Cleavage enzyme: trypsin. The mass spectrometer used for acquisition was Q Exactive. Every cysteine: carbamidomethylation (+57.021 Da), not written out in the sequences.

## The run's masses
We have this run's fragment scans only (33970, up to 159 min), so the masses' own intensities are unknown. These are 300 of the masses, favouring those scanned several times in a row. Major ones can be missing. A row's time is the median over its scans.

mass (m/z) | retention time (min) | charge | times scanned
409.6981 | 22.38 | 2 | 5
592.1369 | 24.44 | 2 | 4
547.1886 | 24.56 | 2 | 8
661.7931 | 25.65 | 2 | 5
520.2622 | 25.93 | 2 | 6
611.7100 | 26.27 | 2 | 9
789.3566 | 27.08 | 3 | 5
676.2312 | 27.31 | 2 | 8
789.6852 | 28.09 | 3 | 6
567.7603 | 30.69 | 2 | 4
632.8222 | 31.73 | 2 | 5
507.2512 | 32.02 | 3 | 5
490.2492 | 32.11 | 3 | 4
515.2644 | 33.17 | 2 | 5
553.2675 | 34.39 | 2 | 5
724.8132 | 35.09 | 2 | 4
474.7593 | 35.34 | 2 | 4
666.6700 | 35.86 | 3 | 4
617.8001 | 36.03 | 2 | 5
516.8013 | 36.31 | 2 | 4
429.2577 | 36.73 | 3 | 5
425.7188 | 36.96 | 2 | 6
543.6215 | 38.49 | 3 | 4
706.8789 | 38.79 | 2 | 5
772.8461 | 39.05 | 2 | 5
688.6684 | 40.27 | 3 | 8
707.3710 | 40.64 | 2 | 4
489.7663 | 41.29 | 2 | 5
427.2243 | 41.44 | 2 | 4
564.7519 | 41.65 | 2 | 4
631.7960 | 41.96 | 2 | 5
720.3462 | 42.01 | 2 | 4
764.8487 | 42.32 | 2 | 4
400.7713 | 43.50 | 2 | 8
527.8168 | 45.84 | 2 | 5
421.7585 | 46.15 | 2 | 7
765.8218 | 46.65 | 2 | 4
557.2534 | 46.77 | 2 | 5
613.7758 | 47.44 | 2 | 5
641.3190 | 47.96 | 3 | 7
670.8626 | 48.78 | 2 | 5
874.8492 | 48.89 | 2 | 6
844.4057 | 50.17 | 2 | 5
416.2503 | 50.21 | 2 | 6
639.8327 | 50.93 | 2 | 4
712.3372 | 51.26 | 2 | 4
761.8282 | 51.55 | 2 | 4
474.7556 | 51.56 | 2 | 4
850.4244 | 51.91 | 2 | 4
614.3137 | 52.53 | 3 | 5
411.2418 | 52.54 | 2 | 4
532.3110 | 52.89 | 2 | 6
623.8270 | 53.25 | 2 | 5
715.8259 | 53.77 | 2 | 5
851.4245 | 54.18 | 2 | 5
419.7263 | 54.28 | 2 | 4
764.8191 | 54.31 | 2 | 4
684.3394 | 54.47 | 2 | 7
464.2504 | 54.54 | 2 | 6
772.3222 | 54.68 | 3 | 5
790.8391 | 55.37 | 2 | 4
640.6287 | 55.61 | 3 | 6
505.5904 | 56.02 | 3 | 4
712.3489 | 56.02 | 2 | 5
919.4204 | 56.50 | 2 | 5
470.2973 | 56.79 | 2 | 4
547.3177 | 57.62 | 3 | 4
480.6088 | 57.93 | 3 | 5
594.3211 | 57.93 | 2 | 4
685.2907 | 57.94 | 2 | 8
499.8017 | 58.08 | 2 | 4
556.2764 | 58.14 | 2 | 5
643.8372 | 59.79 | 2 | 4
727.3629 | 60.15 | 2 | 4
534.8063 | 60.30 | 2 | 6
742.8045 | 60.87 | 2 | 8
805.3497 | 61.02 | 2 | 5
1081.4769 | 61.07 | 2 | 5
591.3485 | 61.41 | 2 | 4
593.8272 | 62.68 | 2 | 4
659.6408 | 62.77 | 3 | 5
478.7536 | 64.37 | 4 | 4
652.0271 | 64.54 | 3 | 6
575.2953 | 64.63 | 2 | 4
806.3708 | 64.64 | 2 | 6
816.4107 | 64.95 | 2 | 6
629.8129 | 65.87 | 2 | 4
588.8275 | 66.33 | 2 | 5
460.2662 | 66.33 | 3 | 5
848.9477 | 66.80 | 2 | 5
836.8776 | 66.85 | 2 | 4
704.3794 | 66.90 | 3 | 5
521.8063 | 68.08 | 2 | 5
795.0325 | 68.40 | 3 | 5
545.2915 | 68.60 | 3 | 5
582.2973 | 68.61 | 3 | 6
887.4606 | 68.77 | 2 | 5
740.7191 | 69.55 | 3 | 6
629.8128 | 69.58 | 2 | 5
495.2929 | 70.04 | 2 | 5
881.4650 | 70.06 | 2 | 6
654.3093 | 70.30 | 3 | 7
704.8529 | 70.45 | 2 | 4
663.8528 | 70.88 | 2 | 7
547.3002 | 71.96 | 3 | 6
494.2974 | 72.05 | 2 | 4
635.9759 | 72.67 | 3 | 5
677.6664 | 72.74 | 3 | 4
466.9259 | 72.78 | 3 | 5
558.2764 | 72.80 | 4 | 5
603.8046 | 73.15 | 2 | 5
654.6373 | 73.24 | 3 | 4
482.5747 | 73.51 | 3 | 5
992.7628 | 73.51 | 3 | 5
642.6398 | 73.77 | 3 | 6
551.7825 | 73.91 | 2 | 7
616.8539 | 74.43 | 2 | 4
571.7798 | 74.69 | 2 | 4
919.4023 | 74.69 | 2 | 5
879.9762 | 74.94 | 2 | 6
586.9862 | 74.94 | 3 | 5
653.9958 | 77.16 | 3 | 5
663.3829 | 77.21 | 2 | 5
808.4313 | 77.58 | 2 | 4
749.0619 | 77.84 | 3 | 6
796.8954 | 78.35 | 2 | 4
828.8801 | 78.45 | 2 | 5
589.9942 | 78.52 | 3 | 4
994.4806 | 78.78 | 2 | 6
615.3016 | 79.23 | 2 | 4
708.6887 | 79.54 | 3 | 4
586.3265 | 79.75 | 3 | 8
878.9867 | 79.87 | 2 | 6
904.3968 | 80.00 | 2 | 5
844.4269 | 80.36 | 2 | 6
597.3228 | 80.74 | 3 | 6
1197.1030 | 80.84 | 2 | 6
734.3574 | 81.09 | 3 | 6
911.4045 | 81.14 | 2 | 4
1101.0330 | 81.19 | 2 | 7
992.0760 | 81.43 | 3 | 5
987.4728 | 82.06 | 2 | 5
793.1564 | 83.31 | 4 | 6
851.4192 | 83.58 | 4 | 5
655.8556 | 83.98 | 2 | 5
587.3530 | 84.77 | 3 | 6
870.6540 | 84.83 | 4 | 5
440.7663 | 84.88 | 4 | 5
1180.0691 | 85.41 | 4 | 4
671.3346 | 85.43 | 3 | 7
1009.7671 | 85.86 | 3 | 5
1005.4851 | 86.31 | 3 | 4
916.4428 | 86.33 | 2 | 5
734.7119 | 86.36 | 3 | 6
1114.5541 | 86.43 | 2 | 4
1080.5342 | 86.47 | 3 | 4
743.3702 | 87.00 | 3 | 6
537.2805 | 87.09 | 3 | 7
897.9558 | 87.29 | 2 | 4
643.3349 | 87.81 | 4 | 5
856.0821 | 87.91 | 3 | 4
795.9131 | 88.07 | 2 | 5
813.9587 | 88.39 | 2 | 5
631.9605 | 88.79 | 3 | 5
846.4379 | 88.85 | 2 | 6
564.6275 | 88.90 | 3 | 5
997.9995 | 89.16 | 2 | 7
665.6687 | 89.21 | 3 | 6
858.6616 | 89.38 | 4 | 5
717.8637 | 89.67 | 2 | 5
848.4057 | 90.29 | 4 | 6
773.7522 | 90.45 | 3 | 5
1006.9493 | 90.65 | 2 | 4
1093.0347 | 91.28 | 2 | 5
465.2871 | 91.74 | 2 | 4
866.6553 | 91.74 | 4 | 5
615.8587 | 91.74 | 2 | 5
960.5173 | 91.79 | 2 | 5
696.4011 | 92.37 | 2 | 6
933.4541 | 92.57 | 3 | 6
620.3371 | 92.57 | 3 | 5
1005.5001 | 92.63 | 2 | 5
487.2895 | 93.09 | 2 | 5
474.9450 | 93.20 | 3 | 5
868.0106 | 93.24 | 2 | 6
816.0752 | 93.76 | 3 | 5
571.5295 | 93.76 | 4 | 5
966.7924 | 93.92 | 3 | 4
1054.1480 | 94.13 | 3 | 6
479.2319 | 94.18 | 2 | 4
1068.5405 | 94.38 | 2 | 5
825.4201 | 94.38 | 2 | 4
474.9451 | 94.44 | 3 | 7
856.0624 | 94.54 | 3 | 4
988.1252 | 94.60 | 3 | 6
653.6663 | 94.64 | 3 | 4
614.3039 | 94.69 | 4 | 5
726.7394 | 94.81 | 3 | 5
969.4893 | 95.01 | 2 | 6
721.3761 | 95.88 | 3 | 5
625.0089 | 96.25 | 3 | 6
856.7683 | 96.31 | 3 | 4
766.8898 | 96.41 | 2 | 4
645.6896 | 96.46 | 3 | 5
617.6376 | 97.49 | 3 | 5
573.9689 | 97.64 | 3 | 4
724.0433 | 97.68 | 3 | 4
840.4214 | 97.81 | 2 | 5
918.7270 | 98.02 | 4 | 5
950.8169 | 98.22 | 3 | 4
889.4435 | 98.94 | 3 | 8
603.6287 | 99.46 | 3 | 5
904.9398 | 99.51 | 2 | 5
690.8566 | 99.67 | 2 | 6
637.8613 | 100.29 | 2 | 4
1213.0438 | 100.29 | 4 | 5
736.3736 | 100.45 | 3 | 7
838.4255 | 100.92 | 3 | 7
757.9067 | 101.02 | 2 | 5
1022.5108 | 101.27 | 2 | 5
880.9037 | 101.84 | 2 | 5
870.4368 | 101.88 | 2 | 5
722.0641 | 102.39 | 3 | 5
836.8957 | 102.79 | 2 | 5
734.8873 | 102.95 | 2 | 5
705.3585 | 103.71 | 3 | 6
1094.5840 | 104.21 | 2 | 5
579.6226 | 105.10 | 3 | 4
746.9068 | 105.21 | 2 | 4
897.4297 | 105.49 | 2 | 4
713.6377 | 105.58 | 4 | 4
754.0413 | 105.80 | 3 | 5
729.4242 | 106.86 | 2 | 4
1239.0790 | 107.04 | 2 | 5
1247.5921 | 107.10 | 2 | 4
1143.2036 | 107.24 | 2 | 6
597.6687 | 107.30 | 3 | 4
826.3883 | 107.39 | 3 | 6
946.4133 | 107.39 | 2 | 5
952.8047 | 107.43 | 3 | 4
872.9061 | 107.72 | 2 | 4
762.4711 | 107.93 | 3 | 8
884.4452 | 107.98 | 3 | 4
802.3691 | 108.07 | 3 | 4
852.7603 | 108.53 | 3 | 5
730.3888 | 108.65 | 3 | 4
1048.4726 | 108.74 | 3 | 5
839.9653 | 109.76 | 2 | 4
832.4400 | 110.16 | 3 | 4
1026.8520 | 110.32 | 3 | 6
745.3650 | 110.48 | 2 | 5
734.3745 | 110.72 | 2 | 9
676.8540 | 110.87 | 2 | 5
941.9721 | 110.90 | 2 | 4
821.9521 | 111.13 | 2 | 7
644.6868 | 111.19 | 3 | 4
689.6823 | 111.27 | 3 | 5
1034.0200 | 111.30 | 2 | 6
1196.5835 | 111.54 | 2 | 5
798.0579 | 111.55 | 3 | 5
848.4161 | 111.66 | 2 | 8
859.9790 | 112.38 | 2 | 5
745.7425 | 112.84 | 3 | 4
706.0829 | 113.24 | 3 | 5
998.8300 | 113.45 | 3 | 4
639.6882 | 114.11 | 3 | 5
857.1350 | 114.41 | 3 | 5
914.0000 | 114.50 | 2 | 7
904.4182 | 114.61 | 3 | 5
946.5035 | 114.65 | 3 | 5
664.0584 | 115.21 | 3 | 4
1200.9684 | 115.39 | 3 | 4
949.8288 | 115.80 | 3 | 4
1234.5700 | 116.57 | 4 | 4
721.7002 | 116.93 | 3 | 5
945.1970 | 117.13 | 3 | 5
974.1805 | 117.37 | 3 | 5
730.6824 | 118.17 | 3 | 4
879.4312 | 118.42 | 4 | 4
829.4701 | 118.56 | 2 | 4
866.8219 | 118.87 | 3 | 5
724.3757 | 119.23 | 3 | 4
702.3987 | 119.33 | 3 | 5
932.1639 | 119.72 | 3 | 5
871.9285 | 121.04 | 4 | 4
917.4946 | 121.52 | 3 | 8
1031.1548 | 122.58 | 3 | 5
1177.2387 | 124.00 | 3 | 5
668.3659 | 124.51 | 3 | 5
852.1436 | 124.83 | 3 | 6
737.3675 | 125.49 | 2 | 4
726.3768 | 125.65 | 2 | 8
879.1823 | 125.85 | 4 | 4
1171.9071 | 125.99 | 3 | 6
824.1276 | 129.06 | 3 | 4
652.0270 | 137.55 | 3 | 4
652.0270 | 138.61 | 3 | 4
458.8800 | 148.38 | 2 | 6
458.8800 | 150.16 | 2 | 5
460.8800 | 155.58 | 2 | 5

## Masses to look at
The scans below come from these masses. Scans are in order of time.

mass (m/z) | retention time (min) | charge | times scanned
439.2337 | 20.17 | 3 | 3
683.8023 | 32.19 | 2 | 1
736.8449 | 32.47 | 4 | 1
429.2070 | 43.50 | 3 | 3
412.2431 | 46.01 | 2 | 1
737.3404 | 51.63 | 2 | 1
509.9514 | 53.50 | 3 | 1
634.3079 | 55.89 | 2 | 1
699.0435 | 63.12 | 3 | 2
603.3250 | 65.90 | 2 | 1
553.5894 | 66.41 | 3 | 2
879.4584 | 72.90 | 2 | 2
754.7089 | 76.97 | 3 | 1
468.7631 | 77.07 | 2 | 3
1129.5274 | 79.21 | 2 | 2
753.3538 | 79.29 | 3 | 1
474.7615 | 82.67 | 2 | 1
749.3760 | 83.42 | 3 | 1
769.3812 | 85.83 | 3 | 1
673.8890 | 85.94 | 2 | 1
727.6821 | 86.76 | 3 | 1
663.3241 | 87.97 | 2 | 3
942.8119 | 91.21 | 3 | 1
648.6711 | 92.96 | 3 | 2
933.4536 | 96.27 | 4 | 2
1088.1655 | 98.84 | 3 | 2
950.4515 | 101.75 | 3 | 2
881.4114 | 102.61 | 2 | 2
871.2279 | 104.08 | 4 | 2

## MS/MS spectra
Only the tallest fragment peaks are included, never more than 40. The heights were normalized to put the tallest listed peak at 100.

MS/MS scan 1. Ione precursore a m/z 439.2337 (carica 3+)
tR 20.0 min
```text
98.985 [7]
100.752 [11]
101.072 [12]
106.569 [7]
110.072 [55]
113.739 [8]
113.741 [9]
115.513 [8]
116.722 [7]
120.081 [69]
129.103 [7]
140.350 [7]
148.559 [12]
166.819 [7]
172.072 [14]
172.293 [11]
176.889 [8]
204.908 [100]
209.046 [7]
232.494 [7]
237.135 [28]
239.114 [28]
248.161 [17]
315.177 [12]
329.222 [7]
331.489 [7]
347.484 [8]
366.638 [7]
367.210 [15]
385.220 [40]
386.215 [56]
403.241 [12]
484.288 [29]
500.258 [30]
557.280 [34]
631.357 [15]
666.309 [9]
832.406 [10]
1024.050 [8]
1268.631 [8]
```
Candidate: RGTANGQFVHTK
Posterior probability: 0.99
Other possibilities: none
Peak assignments:
120.081 → imm. F
386.215 → b4+
110.072 → imm. H
385.220 → y3+
557.280 → b6+
500.258 → b5+
484.288 → y4+
237.135 → int. VH
239.114 → int. HT
248.161 → y2+
631.357 → y5+
367.210 → y3-H2O+
172.072 → int. NG
101.072 → imm. Q
315.177 → b3+
832.406 → b8+
129.103 → y1-H2O+

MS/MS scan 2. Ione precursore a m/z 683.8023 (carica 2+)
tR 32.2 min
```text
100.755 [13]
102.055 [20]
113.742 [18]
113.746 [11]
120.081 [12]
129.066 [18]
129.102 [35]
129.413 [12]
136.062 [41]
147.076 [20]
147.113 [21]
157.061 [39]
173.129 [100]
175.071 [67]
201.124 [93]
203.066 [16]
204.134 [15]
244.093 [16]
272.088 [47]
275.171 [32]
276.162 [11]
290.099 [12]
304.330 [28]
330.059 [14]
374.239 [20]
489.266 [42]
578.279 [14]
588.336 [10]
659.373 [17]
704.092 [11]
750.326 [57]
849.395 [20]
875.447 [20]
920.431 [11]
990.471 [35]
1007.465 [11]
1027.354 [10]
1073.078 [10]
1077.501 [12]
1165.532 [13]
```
Candidate: SSDSDDTAVDVAGK
Posterior probability: 0.99
Other possibilities: none
Peak assignments:
175.071 → b2+
272.088 → b3-H2O+
489.266 → y5+
157.061 → b2-H2O+
990.471 → y10+
129.102 → y1-H2O+
275.171 → y3+
147.113 → y1+
875.447 → y9+
147.076 → a2+
374.239 → y4+
659.373 → y7+
204.134 → y2+
290.099 → b3+
1077.501 → y11+
588.336 → y6+

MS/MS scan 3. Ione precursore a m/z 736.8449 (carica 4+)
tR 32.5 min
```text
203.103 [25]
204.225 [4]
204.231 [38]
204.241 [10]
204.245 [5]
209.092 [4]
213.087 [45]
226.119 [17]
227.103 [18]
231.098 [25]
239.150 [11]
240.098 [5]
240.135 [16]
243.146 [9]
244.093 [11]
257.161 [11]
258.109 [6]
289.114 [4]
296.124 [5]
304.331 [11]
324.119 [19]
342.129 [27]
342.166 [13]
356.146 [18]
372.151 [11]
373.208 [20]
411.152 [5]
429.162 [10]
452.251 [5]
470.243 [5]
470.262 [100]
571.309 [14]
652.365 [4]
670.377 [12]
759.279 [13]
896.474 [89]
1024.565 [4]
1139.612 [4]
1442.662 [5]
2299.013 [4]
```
Candidate: ETESSNEQKPEETSTENKPEVTPPEK
Posterior probability: 0.90
Other possibilities: none
Peak assignments:
470.262 → y4+
896.474 → y8+
213.087 → b2-H2O+
342.129 → b3-H2O+
203.103 → a2+
231.098 → b2+
373.208 → y3+
227.103 → int. PE
356.146 → int. PEE
571.309 → y5+
759.279 → b7-H2O+
670.377 → y6+
244.093 → int. NE
257.161 → int. QK
372.151 → int. NEQ
429.162 → b4-H2O+
243.146 → int. NK
258.109 → int. EQ
452.251 → y4-H2O+
240.098 → int. EQ-H2O
1024.565 → y9+
209.092 → int. PE-H2O
652.365 → y6-H2O+
289.114 → int. SSN

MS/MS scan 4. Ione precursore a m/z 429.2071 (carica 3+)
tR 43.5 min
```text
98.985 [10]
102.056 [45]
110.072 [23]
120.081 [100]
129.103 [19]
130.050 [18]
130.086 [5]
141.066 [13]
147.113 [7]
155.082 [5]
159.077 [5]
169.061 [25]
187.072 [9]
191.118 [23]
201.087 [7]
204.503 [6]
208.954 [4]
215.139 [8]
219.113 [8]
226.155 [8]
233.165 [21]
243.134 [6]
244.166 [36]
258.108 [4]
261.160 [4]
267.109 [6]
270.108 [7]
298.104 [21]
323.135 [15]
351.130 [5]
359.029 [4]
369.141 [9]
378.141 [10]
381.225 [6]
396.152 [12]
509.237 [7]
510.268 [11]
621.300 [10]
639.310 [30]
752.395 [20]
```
Candidate: EGEAFLEEHPK
Posterior probability: 0.99
Other possibilities: none
Peak assignments:
120.081 → imm. F
102.056 → a1+
244.166 → y2+
639.310 → y5+
169.061 → b2-H2O+
191.118 → y3++
110.072 → imm. H
298.104 → b3-H2O+
233.165 → int. FL-CO
752.395 → y6+
129.103 → y1-H2O+
396.152 → int. EEH
510.268 → y4+
621.300 → y5-H2O+
378.141 → int. EEH-H2O
187.072 → b2+
369.141 → b4-H2O+
215.139 → int. LE-CO
219.113 → int. AF
226.155 → y2-H2O+
201.087 → int. EA
147.113 → y1+
509.237 → int. LEEH
381.225 → y3+
243.134 → int. LE
267.109 → int. EH
130.086 → y1-NH3+
159.077 → a2+
258.108 → int. GEA
261.160 → int. FL

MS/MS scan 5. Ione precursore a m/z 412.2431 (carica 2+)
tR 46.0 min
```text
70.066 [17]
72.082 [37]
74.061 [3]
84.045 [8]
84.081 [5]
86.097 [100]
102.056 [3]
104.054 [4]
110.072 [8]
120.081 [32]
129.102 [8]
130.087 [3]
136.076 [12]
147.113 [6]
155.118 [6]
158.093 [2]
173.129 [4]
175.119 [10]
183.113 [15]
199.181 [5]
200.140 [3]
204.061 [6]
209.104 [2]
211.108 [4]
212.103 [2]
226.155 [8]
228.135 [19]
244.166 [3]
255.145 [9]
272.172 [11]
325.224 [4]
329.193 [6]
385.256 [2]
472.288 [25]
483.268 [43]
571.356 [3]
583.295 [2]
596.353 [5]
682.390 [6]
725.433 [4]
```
Candidate: GGLLPNPR
Posterior probability: 0.95
Other possibilities: none
Peak assignments:
86.097 → imm. L/I
483.268 → y4+
228.135 → b3+
70.066 → imm. P
272.172 → y2+
175.119 → y1+
255.145 → y2-NH3+
596.353 → y5+
200.140 → a3+
158.093 → y1-NH3+
212.103 → int. PN

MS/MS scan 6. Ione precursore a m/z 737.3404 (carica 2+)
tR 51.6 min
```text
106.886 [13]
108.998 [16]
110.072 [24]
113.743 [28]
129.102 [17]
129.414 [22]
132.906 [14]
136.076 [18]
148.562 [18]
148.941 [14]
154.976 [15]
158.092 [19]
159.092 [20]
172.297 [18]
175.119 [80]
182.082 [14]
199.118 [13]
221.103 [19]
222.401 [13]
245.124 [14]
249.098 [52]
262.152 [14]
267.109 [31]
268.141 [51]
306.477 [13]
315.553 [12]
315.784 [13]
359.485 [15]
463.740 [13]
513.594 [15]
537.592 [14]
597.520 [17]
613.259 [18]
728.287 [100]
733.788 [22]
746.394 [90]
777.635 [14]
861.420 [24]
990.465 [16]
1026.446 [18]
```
Candidate: (pyro)-QRSEEDGLQWSR
Posterior probability: 0.99
Other possibilities: none
Peak assignments:
728.287 → b6+
746.394 → y6+
175.119 → y1+
268.141 → b2+
861.420 → y7+
159.092 → imm. W
158.092 → y1-NH3+
613.259 → b5+
1026.446 → b9+
990.465 → y8+
245.124 → y2-NH3+
262.152 → y2+

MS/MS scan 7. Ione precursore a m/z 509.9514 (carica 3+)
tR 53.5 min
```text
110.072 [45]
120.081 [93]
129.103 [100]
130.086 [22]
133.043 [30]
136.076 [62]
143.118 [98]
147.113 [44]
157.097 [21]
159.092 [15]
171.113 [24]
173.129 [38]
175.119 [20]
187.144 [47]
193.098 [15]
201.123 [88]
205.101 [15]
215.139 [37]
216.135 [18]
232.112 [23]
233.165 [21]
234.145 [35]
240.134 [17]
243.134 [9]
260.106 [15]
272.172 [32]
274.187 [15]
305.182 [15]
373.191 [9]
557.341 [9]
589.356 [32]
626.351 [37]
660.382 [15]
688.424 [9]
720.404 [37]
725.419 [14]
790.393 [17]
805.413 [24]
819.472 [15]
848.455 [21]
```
Candidate: KPDLTAVNELNVSK
Posterior probability: 0.90
Other possibilities: none
Peak assignments:
129.103 → y1-H2O+
147.113 → y1+
626.351 → b6+
234.145 → y2+
130.086 → y1-NH3+
216.135 → y2-H2O+
725.419 → b7+

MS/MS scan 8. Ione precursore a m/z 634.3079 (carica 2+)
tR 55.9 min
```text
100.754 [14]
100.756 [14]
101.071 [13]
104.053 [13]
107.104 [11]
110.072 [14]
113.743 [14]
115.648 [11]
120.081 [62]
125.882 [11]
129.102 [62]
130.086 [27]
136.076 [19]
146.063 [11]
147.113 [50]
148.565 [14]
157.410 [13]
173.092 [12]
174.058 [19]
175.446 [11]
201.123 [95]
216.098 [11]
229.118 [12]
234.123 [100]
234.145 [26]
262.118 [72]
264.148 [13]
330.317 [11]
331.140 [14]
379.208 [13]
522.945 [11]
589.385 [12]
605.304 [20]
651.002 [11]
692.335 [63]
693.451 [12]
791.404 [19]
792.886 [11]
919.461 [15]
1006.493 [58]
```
Candidate: NFSQVSPEFGR
Posterior probability: 0.99
Other possibilities: none
Peak assignments:
234.123 → a2+
262.118 → b2+
692.335 → y6+
120.081 → imm. F
1006.493 → y9+
605.304 → y5+
791.404 → y7+
919.461 → y8+
331.140 → b3-H2O+
101.071 → imm. Q
379.208 → y3+
216.098 → int. SQ

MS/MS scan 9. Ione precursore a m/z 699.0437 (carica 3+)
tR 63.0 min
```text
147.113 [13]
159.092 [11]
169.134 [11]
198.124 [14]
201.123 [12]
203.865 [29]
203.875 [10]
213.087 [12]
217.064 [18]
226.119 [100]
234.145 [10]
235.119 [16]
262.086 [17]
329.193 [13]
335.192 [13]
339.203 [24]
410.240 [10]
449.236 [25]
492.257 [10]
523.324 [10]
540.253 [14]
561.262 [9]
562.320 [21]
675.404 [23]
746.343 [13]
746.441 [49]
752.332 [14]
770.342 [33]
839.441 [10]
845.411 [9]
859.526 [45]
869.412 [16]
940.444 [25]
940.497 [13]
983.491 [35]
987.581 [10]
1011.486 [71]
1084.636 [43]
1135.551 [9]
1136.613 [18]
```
Candidate: ETGRNPDVAAPQLALINTSK
Posterior probability: 0.99
Other possibilities: none
Peak assignments:
226.119 → int. PQ
1011.486 → b10+
746.441 → y7+
859.526 → y8+
1084.636 → y10+
983.491 → a10+
770.342 → b7+
940.444 → b9+
449.236 → y4+
339.203 → int. PQL
675.404 → y6+
562.320 → y5+
869.412 → b8+
752.332 → b7-H2O+
198.124 → int. PQ-CO
540.253 → b5-H2O+
147.113 → y1+
335.192 → y3+
213.087 → b2-H2O+
410.240 → int. APQL
987.581 → y9+
234.145 → y2+
523.324 → int. PQLAL

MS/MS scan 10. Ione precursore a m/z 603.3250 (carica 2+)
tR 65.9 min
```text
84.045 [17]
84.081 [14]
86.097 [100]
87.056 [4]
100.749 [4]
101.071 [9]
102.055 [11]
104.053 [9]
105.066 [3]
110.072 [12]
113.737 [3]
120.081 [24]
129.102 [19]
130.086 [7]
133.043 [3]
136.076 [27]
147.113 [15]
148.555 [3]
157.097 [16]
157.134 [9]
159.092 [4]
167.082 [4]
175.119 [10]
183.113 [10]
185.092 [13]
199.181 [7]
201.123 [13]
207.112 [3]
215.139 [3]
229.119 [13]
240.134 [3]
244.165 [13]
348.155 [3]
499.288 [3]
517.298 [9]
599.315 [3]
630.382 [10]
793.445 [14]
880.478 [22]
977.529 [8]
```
Candidate: LDPSYIEQLK
Posterior probability: 0.99
Other possibilities: none
Peak assignments:
86.097 → imm. L/I
136.076 → imm. Y
880.478 → y7+
129.102 → y1-H2O+
84.045 → imm. E-H2O
157.097 → int. PS-CO
147.113 → y1+
793.445 → y6+
84.081 → imm. K-NH3
185.092 → int. PS
201.123 → a2+
229.119 → b2+
102.055 → imm. E
630.382 → y5+
101.071 → imm. Q
517.298 → y4+
977.529 → y8+
130.086 → y1-NH3+
167.082 → int. PS-H2O
348.155 → int. PSY
499.288 → y4-H2O+

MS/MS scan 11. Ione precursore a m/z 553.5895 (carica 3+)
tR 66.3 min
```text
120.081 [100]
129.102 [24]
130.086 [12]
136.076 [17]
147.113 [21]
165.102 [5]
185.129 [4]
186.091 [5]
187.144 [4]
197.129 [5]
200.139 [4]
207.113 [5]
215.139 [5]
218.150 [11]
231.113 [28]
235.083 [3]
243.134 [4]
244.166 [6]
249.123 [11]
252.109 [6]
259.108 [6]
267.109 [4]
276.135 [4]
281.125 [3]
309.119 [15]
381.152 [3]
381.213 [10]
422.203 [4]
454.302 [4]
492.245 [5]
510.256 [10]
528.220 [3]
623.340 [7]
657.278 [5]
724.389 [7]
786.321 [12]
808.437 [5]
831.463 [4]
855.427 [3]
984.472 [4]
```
Candidate: EFFNHEMTLEYAK
Posterior probability: 0.99
Other possibilities: none
Peak assignments:
120.081 → imm. F
129.102 → y1-H2O+
147.113 → y1+
136.076 → imm. Y
130.086 → y1-NH3+
786.321 → b6-H2O+
249.123 → a2+
218.150 → y2+
381.213 → y3+
510.256 → y4+
623.340 → y5+
724.389 → y6+
252.109 → int. NH
259.108 → b2-H2O+
197.129 → int. TL-H2O
492.245 → y4-H2O+
215.139 → int. TL
657.278 → b5-H2O+
187.144 → int. TL-CO
984.472 → y8+
243.134 → int. LE
200.139 → y2-H2O+
267.109 → int. HE
855.427 → y7+
528.220 → int. FNHE
381.152 → int. NHE

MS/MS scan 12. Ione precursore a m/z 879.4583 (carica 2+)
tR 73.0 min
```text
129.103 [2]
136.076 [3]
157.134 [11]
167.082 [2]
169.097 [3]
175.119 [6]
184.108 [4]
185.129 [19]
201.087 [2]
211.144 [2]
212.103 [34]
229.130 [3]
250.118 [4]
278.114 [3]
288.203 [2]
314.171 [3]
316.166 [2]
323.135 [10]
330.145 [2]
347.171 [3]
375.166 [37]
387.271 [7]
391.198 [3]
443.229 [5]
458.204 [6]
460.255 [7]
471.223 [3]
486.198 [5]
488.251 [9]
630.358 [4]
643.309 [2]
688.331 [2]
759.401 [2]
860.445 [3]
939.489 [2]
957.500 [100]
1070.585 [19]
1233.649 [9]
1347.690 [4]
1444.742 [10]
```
Candidate: LAEPNYLPTEQDVLR
Posterior probability: 0.99
Other possibilities: none
Peak assignments:
957.500 → y8+
375.166 → int. PNY
212.103 → int. PN
185.129 → b2+
1070.585 → y9+
157.134 → a2+
1444.742 → y12+
488.251 → int. PNYL
1233.649 → y10+
387.271 → y3+
175.119 → y1+
1347.690 → y11+
630.358 → y5+
250.118 → int. NY-CO
184.108 → int. PN-CO
314.171 → b3+
278.114 → int. NY
136.076 → imm. Y
860.445 → y7+
391.198 → int. NYL
939.489 → y8-H2O+
201.087 → int. AE
759.401 → y6+
288.203 → y2+
688.331 → b6+
211.144 → int. LP

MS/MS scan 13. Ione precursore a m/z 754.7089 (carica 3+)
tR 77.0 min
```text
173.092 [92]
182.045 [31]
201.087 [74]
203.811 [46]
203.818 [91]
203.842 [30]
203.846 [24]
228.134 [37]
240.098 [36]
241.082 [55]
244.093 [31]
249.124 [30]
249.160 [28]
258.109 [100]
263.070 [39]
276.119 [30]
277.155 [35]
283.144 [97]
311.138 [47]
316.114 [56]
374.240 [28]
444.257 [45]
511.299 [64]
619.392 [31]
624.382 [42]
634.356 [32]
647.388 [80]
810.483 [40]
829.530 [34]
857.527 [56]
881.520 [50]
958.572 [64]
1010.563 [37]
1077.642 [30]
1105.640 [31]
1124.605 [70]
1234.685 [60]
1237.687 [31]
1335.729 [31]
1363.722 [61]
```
Candidate: AEDM(ox)ANLTYLNEASVLHNLK
Posterior probability: 0.99
Other possibilities: none
Peak assignments:
173.092 → a2+
201.087 → b2+
1124.605 → y10+
511.299 → y4+
316.114 → b3+
881.520 → y8+
624.382 → y5+
810.483 → y7+
1010.563 → y9+
1237.687 → y11+
374.240 → y3+

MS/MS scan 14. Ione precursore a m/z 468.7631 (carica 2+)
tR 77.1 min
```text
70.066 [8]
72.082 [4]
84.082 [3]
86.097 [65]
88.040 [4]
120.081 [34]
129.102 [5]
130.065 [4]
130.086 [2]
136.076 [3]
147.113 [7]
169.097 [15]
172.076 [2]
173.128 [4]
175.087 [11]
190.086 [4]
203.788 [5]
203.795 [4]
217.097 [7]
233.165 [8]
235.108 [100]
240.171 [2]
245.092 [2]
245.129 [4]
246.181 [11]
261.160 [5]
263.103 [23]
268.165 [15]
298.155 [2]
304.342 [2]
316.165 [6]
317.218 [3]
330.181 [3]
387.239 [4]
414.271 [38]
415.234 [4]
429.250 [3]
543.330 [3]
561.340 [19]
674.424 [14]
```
Candidate: DFIFPAVK
Posterior probability: 0.99
Other possibilities: none
Peak assignments:
235.108 → a2+
86.097 → imm. L/I
414.271 → y4+
120.081 → imm. F
263.103 → b2+
561.340 → y5+
268.165 → int. PAV
169.097 → int. PA
674.424 → y6+
246.181 → y2+
233.165 → int. FI-CO
70.066 → imm. P
147.113 → y1+
316.165 → int. FPA
129.102 → y1-H2O+
261.160 → int. FI
415.234 → int. FPAV
72.082 → imm. V
245.129 → int. FP
88.040 → a1+
317.218 → y3+
84.082 → imm. K-NH3
429.250 → int. IFPA
130.086 → y1-NH3+
245.092 → b2-H2O+

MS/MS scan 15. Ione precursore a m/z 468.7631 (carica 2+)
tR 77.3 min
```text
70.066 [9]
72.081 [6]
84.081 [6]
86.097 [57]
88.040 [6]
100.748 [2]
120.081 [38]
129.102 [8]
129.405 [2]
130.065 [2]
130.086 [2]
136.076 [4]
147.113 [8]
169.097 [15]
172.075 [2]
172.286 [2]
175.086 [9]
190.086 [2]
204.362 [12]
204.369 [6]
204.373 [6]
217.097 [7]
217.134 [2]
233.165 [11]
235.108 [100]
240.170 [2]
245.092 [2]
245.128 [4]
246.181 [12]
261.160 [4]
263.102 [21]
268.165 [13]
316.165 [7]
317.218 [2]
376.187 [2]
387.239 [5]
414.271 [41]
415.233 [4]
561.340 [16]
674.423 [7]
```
Same precursor as scan 14 and at about the same time. Shared peaks include scan 14's b2+, y1+, y2+, y3+, y4+, y5+ and y6+.
Candidate: DFIFPAVK
Posterior probability: 0.99
Other possibilities: none
Peak assignments:
235.108 → a2+
86.097 → imm. L/I
414.271 → y4+
120.081 → imm. F
263.102 → b2+
561.340 → y5+
169.097 → int. PA
268.165 → int. PAV
246.181 → y2+
233.165 → int. FI-CO
70.066 → imm. P
147.113 → y1+
129.102 → y1-H2O+
674.423 → y6+
316.165 → int. FPA
72.081 → imm. V
84.081 → imm. K-NH3
88.040 → a1+
261.160 → int. FI
415.233 → int. FPAV
245.128 → int. FP
317.218 → y3+
217.134 → int. FP-CO
130.086 → y1-NH3+
245.092 → b2-H2O+
376.187 → b3+

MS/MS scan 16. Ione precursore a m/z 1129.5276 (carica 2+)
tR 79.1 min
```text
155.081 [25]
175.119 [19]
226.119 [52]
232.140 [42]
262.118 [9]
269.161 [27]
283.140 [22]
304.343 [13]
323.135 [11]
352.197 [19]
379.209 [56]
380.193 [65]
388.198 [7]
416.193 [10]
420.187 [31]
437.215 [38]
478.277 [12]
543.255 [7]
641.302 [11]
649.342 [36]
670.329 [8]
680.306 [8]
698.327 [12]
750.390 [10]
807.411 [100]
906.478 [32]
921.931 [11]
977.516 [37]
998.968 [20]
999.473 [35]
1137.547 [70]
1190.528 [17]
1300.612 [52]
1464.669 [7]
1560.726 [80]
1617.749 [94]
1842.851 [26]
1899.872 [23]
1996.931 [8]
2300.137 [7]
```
Candidate: GGFPGPQGPYYCAVGTGNVFGR
Posterior probability: 0.99
Other possibilities: none
Peak assignments:
807.411 → y8+
1617.749 → y15+
1560.726 → y14+
1137.547 → y11+
380.193 → int. PGPQ
379.209 → y3+
226.119 → int. PQ
1300.612 → y12+
232.140 → y2+
437.215 → int. PGPQG
977.516 → y10+
649.342 → y6+
999.473 → y19++ isotope
906.478 → y9+
1842.851 → y17+
155.081 → int. PG
1899.872 → y18+
283.140 → int. GPQ
998.968 → y19++
175.119 → y1+
478.277 → y4+
698.327 → b8+
641.302 → b7+
921.931 → y17++
750.390 → y7+
416.193 → b5+
262.118 → b3+
670.329 → a8+
1996.931 → y19+
388.198 → a5+
543.255 → int. PQGPY

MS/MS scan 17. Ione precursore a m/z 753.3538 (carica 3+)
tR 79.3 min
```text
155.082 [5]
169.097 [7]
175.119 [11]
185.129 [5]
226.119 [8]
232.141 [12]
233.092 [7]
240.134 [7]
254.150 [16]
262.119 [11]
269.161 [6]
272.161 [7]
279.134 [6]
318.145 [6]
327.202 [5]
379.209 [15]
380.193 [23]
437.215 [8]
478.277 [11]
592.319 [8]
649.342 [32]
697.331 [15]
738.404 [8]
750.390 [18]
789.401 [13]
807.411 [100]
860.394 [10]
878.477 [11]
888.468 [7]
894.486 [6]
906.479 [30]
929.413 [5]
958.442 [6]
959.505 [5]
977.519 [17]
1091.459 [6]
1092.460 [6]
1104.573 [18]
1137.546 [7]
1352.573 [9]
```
Same neutral mass as scan 16, in a different charge state and at about the same time. The peaks in common include scan 16's y3+, y4+, y6+, y7+, y8+, y9+, y10+ and y11+.
Candidate: GGFPGPQGPYYCAVGTGNVFGR
Posterior probability: 0.99
Other possibilities: none
Peak assignments:
807.411 → y8+
649.342 → y6+
906.479 → y9+
380.193 → int. PGPQ
750.390 → y7+
977.519 → y10+
379.209 → y3+
789.401 → y8-H2O+
232.141 → y2+
262.119 → b3+
175.119 → y1+
478.277 → y4+
1352.573 → b13+
437.215 → int. PGPQG
592.319 → y5+
226.119 → int. PQ
888.468 → y9-H2O+
1137.546 → y11+
318.145 → int. GPY
958.442 → b10+
155.082 → int. PG
959.505 → y10-H2O+

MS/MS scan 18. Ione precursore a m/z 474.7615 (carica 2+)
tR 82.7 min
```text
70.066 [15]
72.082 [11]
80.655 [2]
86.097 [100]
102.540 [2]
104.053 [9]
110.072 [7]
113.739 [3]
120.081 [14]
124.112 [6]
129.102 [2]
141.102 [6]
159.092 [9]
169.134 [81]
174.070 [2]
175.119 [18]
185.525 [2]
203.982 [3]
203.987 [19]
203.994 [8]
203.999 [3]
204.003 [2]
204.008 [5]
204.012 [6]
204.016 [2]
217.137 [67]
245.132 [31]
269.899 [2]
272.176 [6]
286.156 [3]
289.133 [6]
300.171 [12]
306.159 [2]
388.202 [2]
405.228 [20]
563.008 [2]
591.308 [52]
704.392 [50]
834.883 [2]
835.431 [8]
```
Candidate: LMIWVMR
Posterior probability: 0.99
Other possibilities: none
Peak assignments:
86.097 → imm. L/I
217.137 → a2+
591.308 → y4+
704.392 → y5+
245.132 → b2+
405.228 → y3+
175.119 → y1+
300.171 → int. IW
72.082 → imm. V
159.092 → imm. W
104.053 → imm. M
835.431 → y6+
289.133 → y2-NH3+
272.176 → int. IW-CO
286.156 → int. WV
388.202 → y3-NH3+
306.159 → y2+

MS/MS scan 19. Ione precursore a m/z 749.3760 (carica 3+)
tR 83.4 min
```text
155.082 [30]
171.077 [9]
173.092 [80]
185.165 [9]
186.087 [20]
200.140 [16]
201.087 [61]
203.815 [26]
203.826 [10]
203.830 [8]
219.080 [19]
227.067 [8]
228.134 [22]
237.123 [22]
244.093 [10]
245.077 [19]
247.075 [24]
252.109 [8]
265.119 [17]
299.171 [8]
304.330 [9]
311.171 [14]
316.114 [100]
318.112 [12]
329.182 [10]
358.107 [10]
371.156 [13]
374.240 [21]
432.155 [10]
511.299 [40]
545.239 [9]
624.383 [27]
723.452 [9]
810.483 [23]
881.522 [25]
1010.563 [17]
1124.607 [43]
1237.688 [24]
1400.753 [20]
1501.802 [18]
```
Relative to scan 13, the neutral mass is about 16.00 Da lighter. The peaks in common include that scan's y3+, y4+, y5+, y7+, y8+, y9+, y10+ and y11+.
Candidate: AEDMANLTYLNEASVLHNLK
Posterior probability: 0.99
Other possibilities: none
Peak assignments:
316.114 → b3+
173.092 → a2+
201.087 → b2+
1124.607 → y10+
511.299 → y4+
624.383 → y5+
881.522 → y8+
1237.688 → y11+
247.075 → int. DM
810.483 → y7+
237.123 → int. TY-CO
228.134 → int. NL
374.240 → y3+
186.087 → int. AN
1400.753 → y12+
219.080 → int. DM-CO
245.077 → int. ED
1501.802 → y13+
265.119 → int. TY
1010.563 → y9+
200.140 → int. NL-CO
311.171 → int. NLT-H2O
318.112 → int. DMA
329.182 → int. NLT
432.155 → int. DMAN
244.093 → int. NE
723.452 → y6+
252.109 → int. HN
299.171 → int. ANL
227.067 → int. ED-H2O

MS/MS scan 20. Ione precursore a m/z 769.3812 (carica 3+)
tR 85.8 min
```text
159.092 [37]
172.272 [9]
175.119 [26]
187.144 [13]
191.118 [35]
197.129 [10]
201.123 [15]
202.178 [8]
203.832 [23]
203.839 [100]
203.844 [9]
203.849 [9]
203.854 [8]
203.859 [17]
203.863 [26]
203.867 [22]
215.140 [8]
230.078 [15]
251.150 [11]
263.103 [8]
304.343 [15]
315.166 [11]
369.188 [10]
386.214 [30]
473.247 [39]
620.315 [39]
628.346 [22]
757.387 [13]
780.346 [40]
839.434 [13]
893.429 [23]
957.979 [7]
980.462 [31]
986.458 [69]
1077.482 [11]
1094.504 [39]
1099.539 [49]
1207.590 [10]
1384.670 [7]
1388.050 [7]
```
Candidate: HLYTLEGGDIINSLCFSPNR
Posterior probability: 0.99
Other possibilities: none
Peak assignments:
986.458 → b9+
1099.539 → b10+
780.346 → y6+
473.247 → y4+
1094.504 → y9+
620.315 → y5+
980.462 → y8+
386.214 → y3+
175.119 → y1+
893.429 → y7+
628.346 → b5+
230.078 → int. GGD
201.123 → int. SL
757.387 → b6+
187.144 → int. TL-CO
1077.482 → y9-NH3+
315.166 → int. INS
251.150 → b2+
1207.590 → y10+
197.129 → int. TL-H2O
369.188 → y3-NH3+
215.140 → int. TL

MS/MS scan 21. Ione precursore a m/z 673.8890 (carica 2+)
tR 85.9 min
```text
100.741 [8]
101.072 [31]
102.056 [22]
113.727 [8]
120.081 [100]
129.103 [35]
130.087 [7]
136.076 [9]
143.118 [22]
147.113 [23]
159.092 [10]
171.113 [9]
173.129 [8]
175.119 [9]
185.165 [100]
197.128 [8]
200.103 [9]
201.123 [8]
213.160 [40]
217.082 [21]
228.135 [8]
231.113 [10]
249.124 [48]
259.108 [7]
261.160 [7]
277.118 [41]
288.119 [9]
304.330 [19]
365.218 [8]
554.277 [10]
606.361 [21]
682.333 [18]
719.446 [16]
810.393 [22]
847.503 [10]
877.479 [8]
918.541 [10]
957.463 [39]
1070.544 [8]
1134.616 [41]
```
Candidate: VLSEAQILQAFK
Posterior probability: 0.99
Other possibilities: none
Peak assignments:
185.165 → a2+
120.081 → imm. F
1134.616 → y10+
213.160 → b2+
129.103 → y1-H2O+
101.072 → imm. Q
147.113 → y1+
102.056 → imm. E
217.082 → int. SE
606.361 → y5+
719.446 → y6+
918.541 → y8+
847.503 → y7+
200.103 → int. AQ
288.119 → int. SEA
365.218 → y3+
173.129 → int. LS-CO
201.123 → int. LS
130.087 → y1-NH3+

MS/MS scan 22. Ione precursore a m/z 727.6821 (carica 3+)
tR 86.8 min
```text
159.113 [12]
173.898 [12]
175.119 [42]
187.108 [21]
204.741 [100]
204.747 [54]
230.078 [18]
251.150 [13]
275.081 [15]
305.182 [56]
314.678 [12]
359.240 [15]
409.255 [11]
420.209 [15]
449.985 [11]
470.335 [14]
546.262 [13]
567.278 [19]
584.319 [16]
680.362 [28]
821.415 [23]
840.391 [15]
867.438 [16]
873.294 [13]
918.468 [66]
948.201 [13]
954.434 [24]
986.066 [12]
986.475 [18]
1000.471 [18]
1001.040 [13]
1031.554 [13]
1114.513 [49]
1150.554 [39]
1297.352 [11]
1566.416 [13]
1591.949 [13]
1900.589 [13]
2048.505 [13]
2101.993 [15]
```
Candidate: SVLHFDSVDNINCLFDGTK
Posterior probability: 0.99
Other possibilities: none
Peak assignments:
305.182 → y3+
1114.513 → b10+
680.362 → y6+
954.434 → y8+
187.108 → b2+
567.278 → y5+
1000.471 → b9+
584.319 → b5+
867.438 → b8-H2O+
840.391 → y7+
420.209 → y4+
159.113 → a2+

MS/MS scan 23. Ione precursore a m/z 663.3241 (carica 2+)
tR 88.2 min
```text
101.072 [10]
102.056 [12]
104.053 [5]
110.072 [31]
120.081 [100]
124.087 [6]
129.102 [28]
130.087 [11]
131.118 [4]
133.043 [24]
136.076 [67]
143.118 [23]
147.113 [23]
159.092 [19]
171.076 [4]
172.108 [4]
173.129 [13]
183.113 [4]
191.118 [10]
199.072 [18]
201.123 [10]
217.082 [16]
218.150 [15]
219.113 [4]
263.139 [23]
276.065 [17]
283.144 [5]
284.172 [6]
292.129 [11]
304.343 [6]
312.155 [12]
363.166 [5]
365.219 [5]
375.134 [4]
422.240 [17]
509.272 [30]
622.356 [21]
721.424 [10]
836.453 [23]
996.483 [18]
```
Candidate: ESLCDVISGFAK
Posterior probability: 0.99
Other possibilities: none
Peak assignments:
120.081 → imm. F
509.272 → y5+
129.102 → y1-H2O+
133.043 → imm. C(cam)
836.453 → y8+
147.113 → y1+
622.356 → y6+
199.072 → b2-H2O+
996.483 → y9+
422.240 → y4+
276.065 → int. CD
217.082 → b2+
218.150 → y2+
312.155 → b3-H2O+
102.056 → a1+
130.087 → y1-NH3+
292.129 → int. SGF
191.118 → int. FA-CO
201.123 → y2-NH3+
721.424 → y7+
365.219 → y3+
363.166 → int. SGFA
375.134 → int. CDV
219.113 → int. FA

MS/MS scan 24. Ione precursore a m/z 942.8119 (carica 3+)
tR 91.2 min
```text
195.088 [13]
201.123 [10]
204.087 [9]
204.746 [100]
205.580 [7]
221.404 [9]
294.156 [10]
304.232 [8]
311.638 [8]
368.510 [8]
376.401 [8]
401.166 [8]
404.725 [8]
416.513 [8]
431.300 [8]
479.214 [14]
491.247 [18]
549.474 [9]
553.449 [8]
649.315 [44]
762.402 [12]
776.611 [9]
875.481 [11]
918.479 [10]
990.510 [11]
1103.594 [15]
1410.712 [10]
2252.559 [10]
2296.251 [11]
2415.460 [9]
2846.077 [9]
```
Candidate: GHVPQAQLSPTSDEYILDLLGTSEQK
Posterior probability: 0.90
Other possibilities: none
Peak assignments:
649.315 → y6+
491.247 → y4+
1103.594 → y10+
195.088 → b2+
762.402 → y7+
990.510 → y9+
875.481 → y8+
294.156 → b3+
918.479 → b9+
401.166 → int. PTSD

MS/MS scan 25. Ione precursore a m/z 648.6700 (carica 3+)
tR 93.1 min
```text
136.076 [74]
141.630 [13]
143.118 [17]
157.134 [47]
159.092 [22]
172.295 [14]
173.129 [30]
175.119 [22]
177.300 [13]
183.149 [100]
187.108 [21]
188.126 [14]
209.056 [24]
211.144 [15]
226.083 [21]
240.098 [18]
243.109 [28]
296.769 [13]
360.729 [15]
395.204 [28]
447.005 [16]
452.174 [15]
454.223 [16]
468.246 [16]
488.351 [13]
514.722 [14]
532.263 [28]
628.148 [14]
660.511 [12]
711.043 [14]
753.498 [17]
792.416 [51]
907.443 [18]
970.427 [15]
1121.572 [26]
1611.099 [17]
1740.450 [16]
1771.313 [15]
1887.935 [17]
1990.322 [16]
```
Candidate: NQPIQELTLDFIHGYR
Posterior probability: 0.90
Other possibilities: none
Peak assignments:
136.076 → imm. Y
792.416 → y6+
243.109 → b2+
532.263 → y4+
395.204 → y3+
1121.572 → y9+
175.119 → y1+
226.083 → b2-NH3+
907.443 → y7+
468.246 → int. PIQE
454.223 → y7++

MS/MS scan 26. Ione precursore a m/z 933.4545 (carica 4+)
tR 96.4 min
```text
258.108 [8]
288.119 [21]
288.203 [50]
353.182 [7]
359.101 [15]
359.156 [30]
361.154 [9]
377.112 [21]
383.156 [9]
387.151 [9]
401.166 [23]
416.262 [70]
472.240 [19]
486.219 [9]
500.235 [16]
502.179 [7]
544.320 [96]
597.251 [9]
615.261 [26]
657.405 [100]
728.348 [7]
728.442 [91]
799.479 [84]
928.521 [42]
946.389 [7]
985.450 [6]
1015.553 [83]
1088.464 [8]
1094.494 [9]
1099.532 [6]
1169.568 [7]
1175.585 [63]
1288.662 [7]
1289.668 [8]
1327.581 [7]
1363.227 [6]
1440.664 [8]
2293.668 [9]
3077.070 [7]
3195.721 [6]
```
Candidate: LGDDVDLEQIAAETHGYVGSDVASLCSEAALQQIR
Posterior probability: 0.90
Other possibilities: none
Peak assignments:
657.405 → y5+
544.320 → y4+
728.442 → y6+
799.479 → y7+
1015.553 → y9+
416.262 → y3+
1175.585 → y10+
288.203 → y2+
928.521 → y8+
359.156 → int. VGSD
615.261 → b6+
401.166 → b4+
377.112 → int. CSE
288.119 → int. SEA
472.240 → a5+
500.235 → b5+
359.101 → int. CSE-H2O
597.251 → b6-H2O+
383.156 → b4-H2O+
387.151 → int. GDDV
486.219 → int. DLEQ
361.154 → int. SLC
1289.668 → y11+ isotope
258.108 → int. EQ
728.348 → b7+
1169.568 → b11+
1288.662 → y11+
985.450 → b9+

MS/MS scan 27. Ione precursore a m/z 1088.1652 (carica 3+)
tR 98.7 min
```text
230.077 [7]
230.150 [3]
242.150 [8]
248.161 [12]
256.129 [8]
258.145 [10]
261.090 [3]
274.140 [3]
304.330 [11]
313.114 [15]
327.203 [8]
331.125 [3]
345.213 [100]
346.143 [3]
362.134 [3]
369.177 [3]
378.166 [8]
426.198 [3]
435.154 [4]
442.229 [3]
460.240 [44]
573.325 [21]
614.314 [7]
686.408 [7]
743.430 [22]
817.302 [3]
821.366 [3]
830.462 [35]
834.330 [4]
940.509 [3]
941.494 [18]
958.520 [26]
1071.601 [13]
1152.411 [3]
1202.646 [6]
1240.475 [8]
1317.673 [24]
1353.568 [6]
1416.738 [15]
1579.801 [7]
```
Candidate: VSSMEGNEGYDALNDTYVDMIQSGIIDPTK
Posterior probability: 0.99
Other possibilities: none
Peak assignments:
345.213 → y3+
460.240 → y4+
830.462 → y8+
958.520 → y9+
1317.673 → y12+
743.430 → y7+
573.325 → y5+
941.494 → y9-NH3+
313.114 → int. NDT-H2O
1416.738 → y13+
1071.601 → y10+
248.161 → y2+
258.145 → int. SGI
327.203 → y3-H2O+
378.166 → int. YVD
242.150 → int. IQ
256.129 → b3-H2O+
1240.475 → b12+
230.077 → int. ND
1579.801 → y14+
686.408 → y6+
1202.646 → y11+
1353.568 → b13+
834.330 → b8+
435.154 → int. SSME
940.509 → y9-H2O+
230.150 → y2-H2O+
274.140 → b3+
817.302 → b8-NH3+
331.125 → int. NDT
442.229 → y4-H2O+
261.090 → int. ME
346.143 → int. VDM
1152.411 → b11-NH3+

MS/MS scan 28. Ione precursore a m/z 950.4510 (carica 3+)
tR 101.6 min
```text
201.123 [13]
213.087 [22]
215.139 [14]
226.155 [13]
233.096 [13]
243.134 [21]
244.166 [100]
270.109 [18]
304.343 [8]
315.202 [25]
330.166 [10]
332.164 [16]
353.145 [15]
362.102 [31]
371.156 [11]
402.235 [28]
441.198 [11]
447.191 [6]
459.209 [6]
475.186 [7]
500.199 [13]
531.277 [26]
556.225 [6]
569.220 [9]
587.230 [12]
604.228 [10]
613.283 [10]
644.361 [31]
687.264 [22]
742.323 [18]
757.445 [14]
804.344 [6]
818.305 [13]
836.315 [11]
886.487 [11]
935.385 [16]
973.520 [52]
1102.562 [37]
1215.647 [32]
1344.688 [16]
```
Candidate: MDDLETMVISPDGTELESEIIESAPK
Posterior probability: 0.99
Other possibilities: none
Peak assignments:
244.166 → y2+
973.520 → y9+
1102.562 → y10+
1215.647 → y11+
362.102 → b3+
644.361 → y6+
402.235 → y4+
531.277 → y5+
315.202 → y3+
687.264 → b6-H2O+
213.087 → int. PD
243.134 → int. LE
270.109 → int. PDG
332.164 → int. TMV
935.385 → b8+
1344.688 → y12+
215.139 → int. LE-CO
757.445 → y7+
233.096 → int. TM
201.123 → int. IS
500.199 → int. PDGTE
226.155 → y2-H2O+
818.305 → b7-H2O+
836.315 → b7+
886.487 → y8+
371.156 → int. PDGT
604.228 → b5+
613.283 → int. PDGTEL
330.166 → int. LES
475.186 → b4+
459.209 → int. DLET
447.191 → a4+

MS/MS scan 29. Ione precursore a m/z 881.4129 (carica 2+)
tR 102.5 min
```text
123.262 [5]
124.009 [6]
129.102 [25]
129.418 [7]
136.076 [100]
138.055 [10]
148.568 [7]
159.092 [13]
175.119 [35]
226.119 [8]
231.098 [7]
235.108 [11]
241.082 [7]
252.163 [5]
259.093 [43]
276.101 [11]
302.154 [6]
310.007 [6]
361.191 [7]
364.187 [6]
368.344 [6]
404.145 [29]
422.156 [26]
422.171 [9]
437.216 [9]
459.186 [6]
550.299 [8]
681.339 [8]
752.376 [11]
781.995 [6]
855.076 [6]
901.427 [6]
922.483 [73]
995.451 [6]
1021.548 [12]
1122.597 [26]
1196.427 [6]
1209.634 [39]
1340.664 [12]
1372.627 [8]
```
Candidate: no confident match

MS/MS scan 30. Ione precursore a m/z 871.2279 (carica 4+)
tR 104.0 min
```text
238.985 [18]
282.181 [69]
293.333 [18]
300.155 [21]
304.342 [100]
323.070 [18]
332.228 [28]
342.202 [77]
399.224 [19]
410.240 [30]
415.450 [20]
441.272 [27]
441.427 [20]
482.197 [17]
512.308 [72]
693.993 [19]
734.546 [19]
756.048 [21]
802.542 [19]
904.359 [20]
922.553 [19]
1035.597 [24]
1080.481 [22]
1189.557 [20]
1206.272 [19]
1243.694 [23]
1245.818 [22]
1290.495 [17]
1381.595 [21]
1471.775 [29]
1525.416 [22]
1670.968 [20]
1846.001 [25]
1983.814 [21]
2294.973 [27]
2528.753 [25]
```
Candidate: IVEVAPLAQSLNTSDVFLLNNAHASFLWVGKK
Posterior probability: 0.60
Other possibilities: none
Peak assignments:
342.202 → b3+
512.308 → b5+
282.181 → int. APL
410.240 → int. PLAQ
1471.775 → y13+
332.228 → y3+
441.272 → b4+
1035.597 → y9+
1243.694 → y11+
300.155 → int. EVA
399.224 → int. VEVA

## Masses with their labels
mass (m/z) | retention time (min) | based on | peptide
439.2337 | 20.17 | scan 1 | RGTANGQFVHTK
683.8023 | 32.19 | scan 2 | SSDSDDTAVDVAGK
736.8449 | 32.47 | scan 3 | ETESSNEQKPEETSTENKPEVTPPEK
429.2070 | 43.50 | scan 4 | EGEAFLEEHPK
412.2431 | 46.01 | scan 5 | GGLLPNPR
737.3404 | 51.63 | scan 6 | (pyro)-QRSEEDGLQWSR
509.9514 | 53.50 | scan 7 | KPDLTAVNELNVSK
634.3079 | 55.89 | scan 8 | NFSQVSPEFGR
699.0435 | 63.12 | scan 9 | ETGRNPDVAAPQLALINTSK
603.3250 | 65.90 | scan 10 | LDPSYIEQLK
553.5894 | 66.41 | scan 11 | EFFNHEMTLEYAK
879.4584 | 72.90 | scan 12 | LAEPNYLPTEQDVLR
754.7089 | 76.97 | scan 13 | AEDM(ox)ANLTYLNEASVLHNLK
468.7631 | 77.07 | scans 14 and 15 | DFIFPAVK
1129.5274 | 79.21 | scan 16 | GGFPGPQGPYYCAVGTGNVFGR
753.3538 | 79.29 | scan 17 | GGFPGPQGPYYCAVGTGNVFGR
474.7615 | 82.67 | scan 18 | LMIWVMR
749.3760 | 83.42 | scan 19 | AEDMANLTYLNEASVLHNLK
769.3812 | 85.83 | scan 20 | HLYTLEGGDIINSLCFSPNR
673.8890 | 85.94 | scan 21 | VLSEAQILQAFK
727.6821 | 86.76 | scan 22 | SVLHFDSVDNINCLFDGTK
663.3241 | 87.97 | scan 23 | ESLCDVISGFAK
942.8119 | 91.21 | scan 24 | GHVPQAQLSPTSDEYILDLLGTSEQK
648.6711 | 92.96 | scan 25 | NQPIQELTLDFIHGYR
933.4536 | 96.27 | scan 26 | LGDDVDLEQIAAETHGYVGSDVASLCSEAALQQIR
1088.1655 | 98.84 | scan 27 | VSSMEGNEGYDALNDTYVDMIQSGIIDPTK
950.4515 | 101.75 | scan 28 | MDDLETMVISPDGTELESEIIESAPK
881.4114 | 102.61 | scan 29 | not assigned
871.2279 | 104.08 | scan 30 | IVEVAPLAQSLNTSDVFLLNNAHASFLWVGKK (uncertain)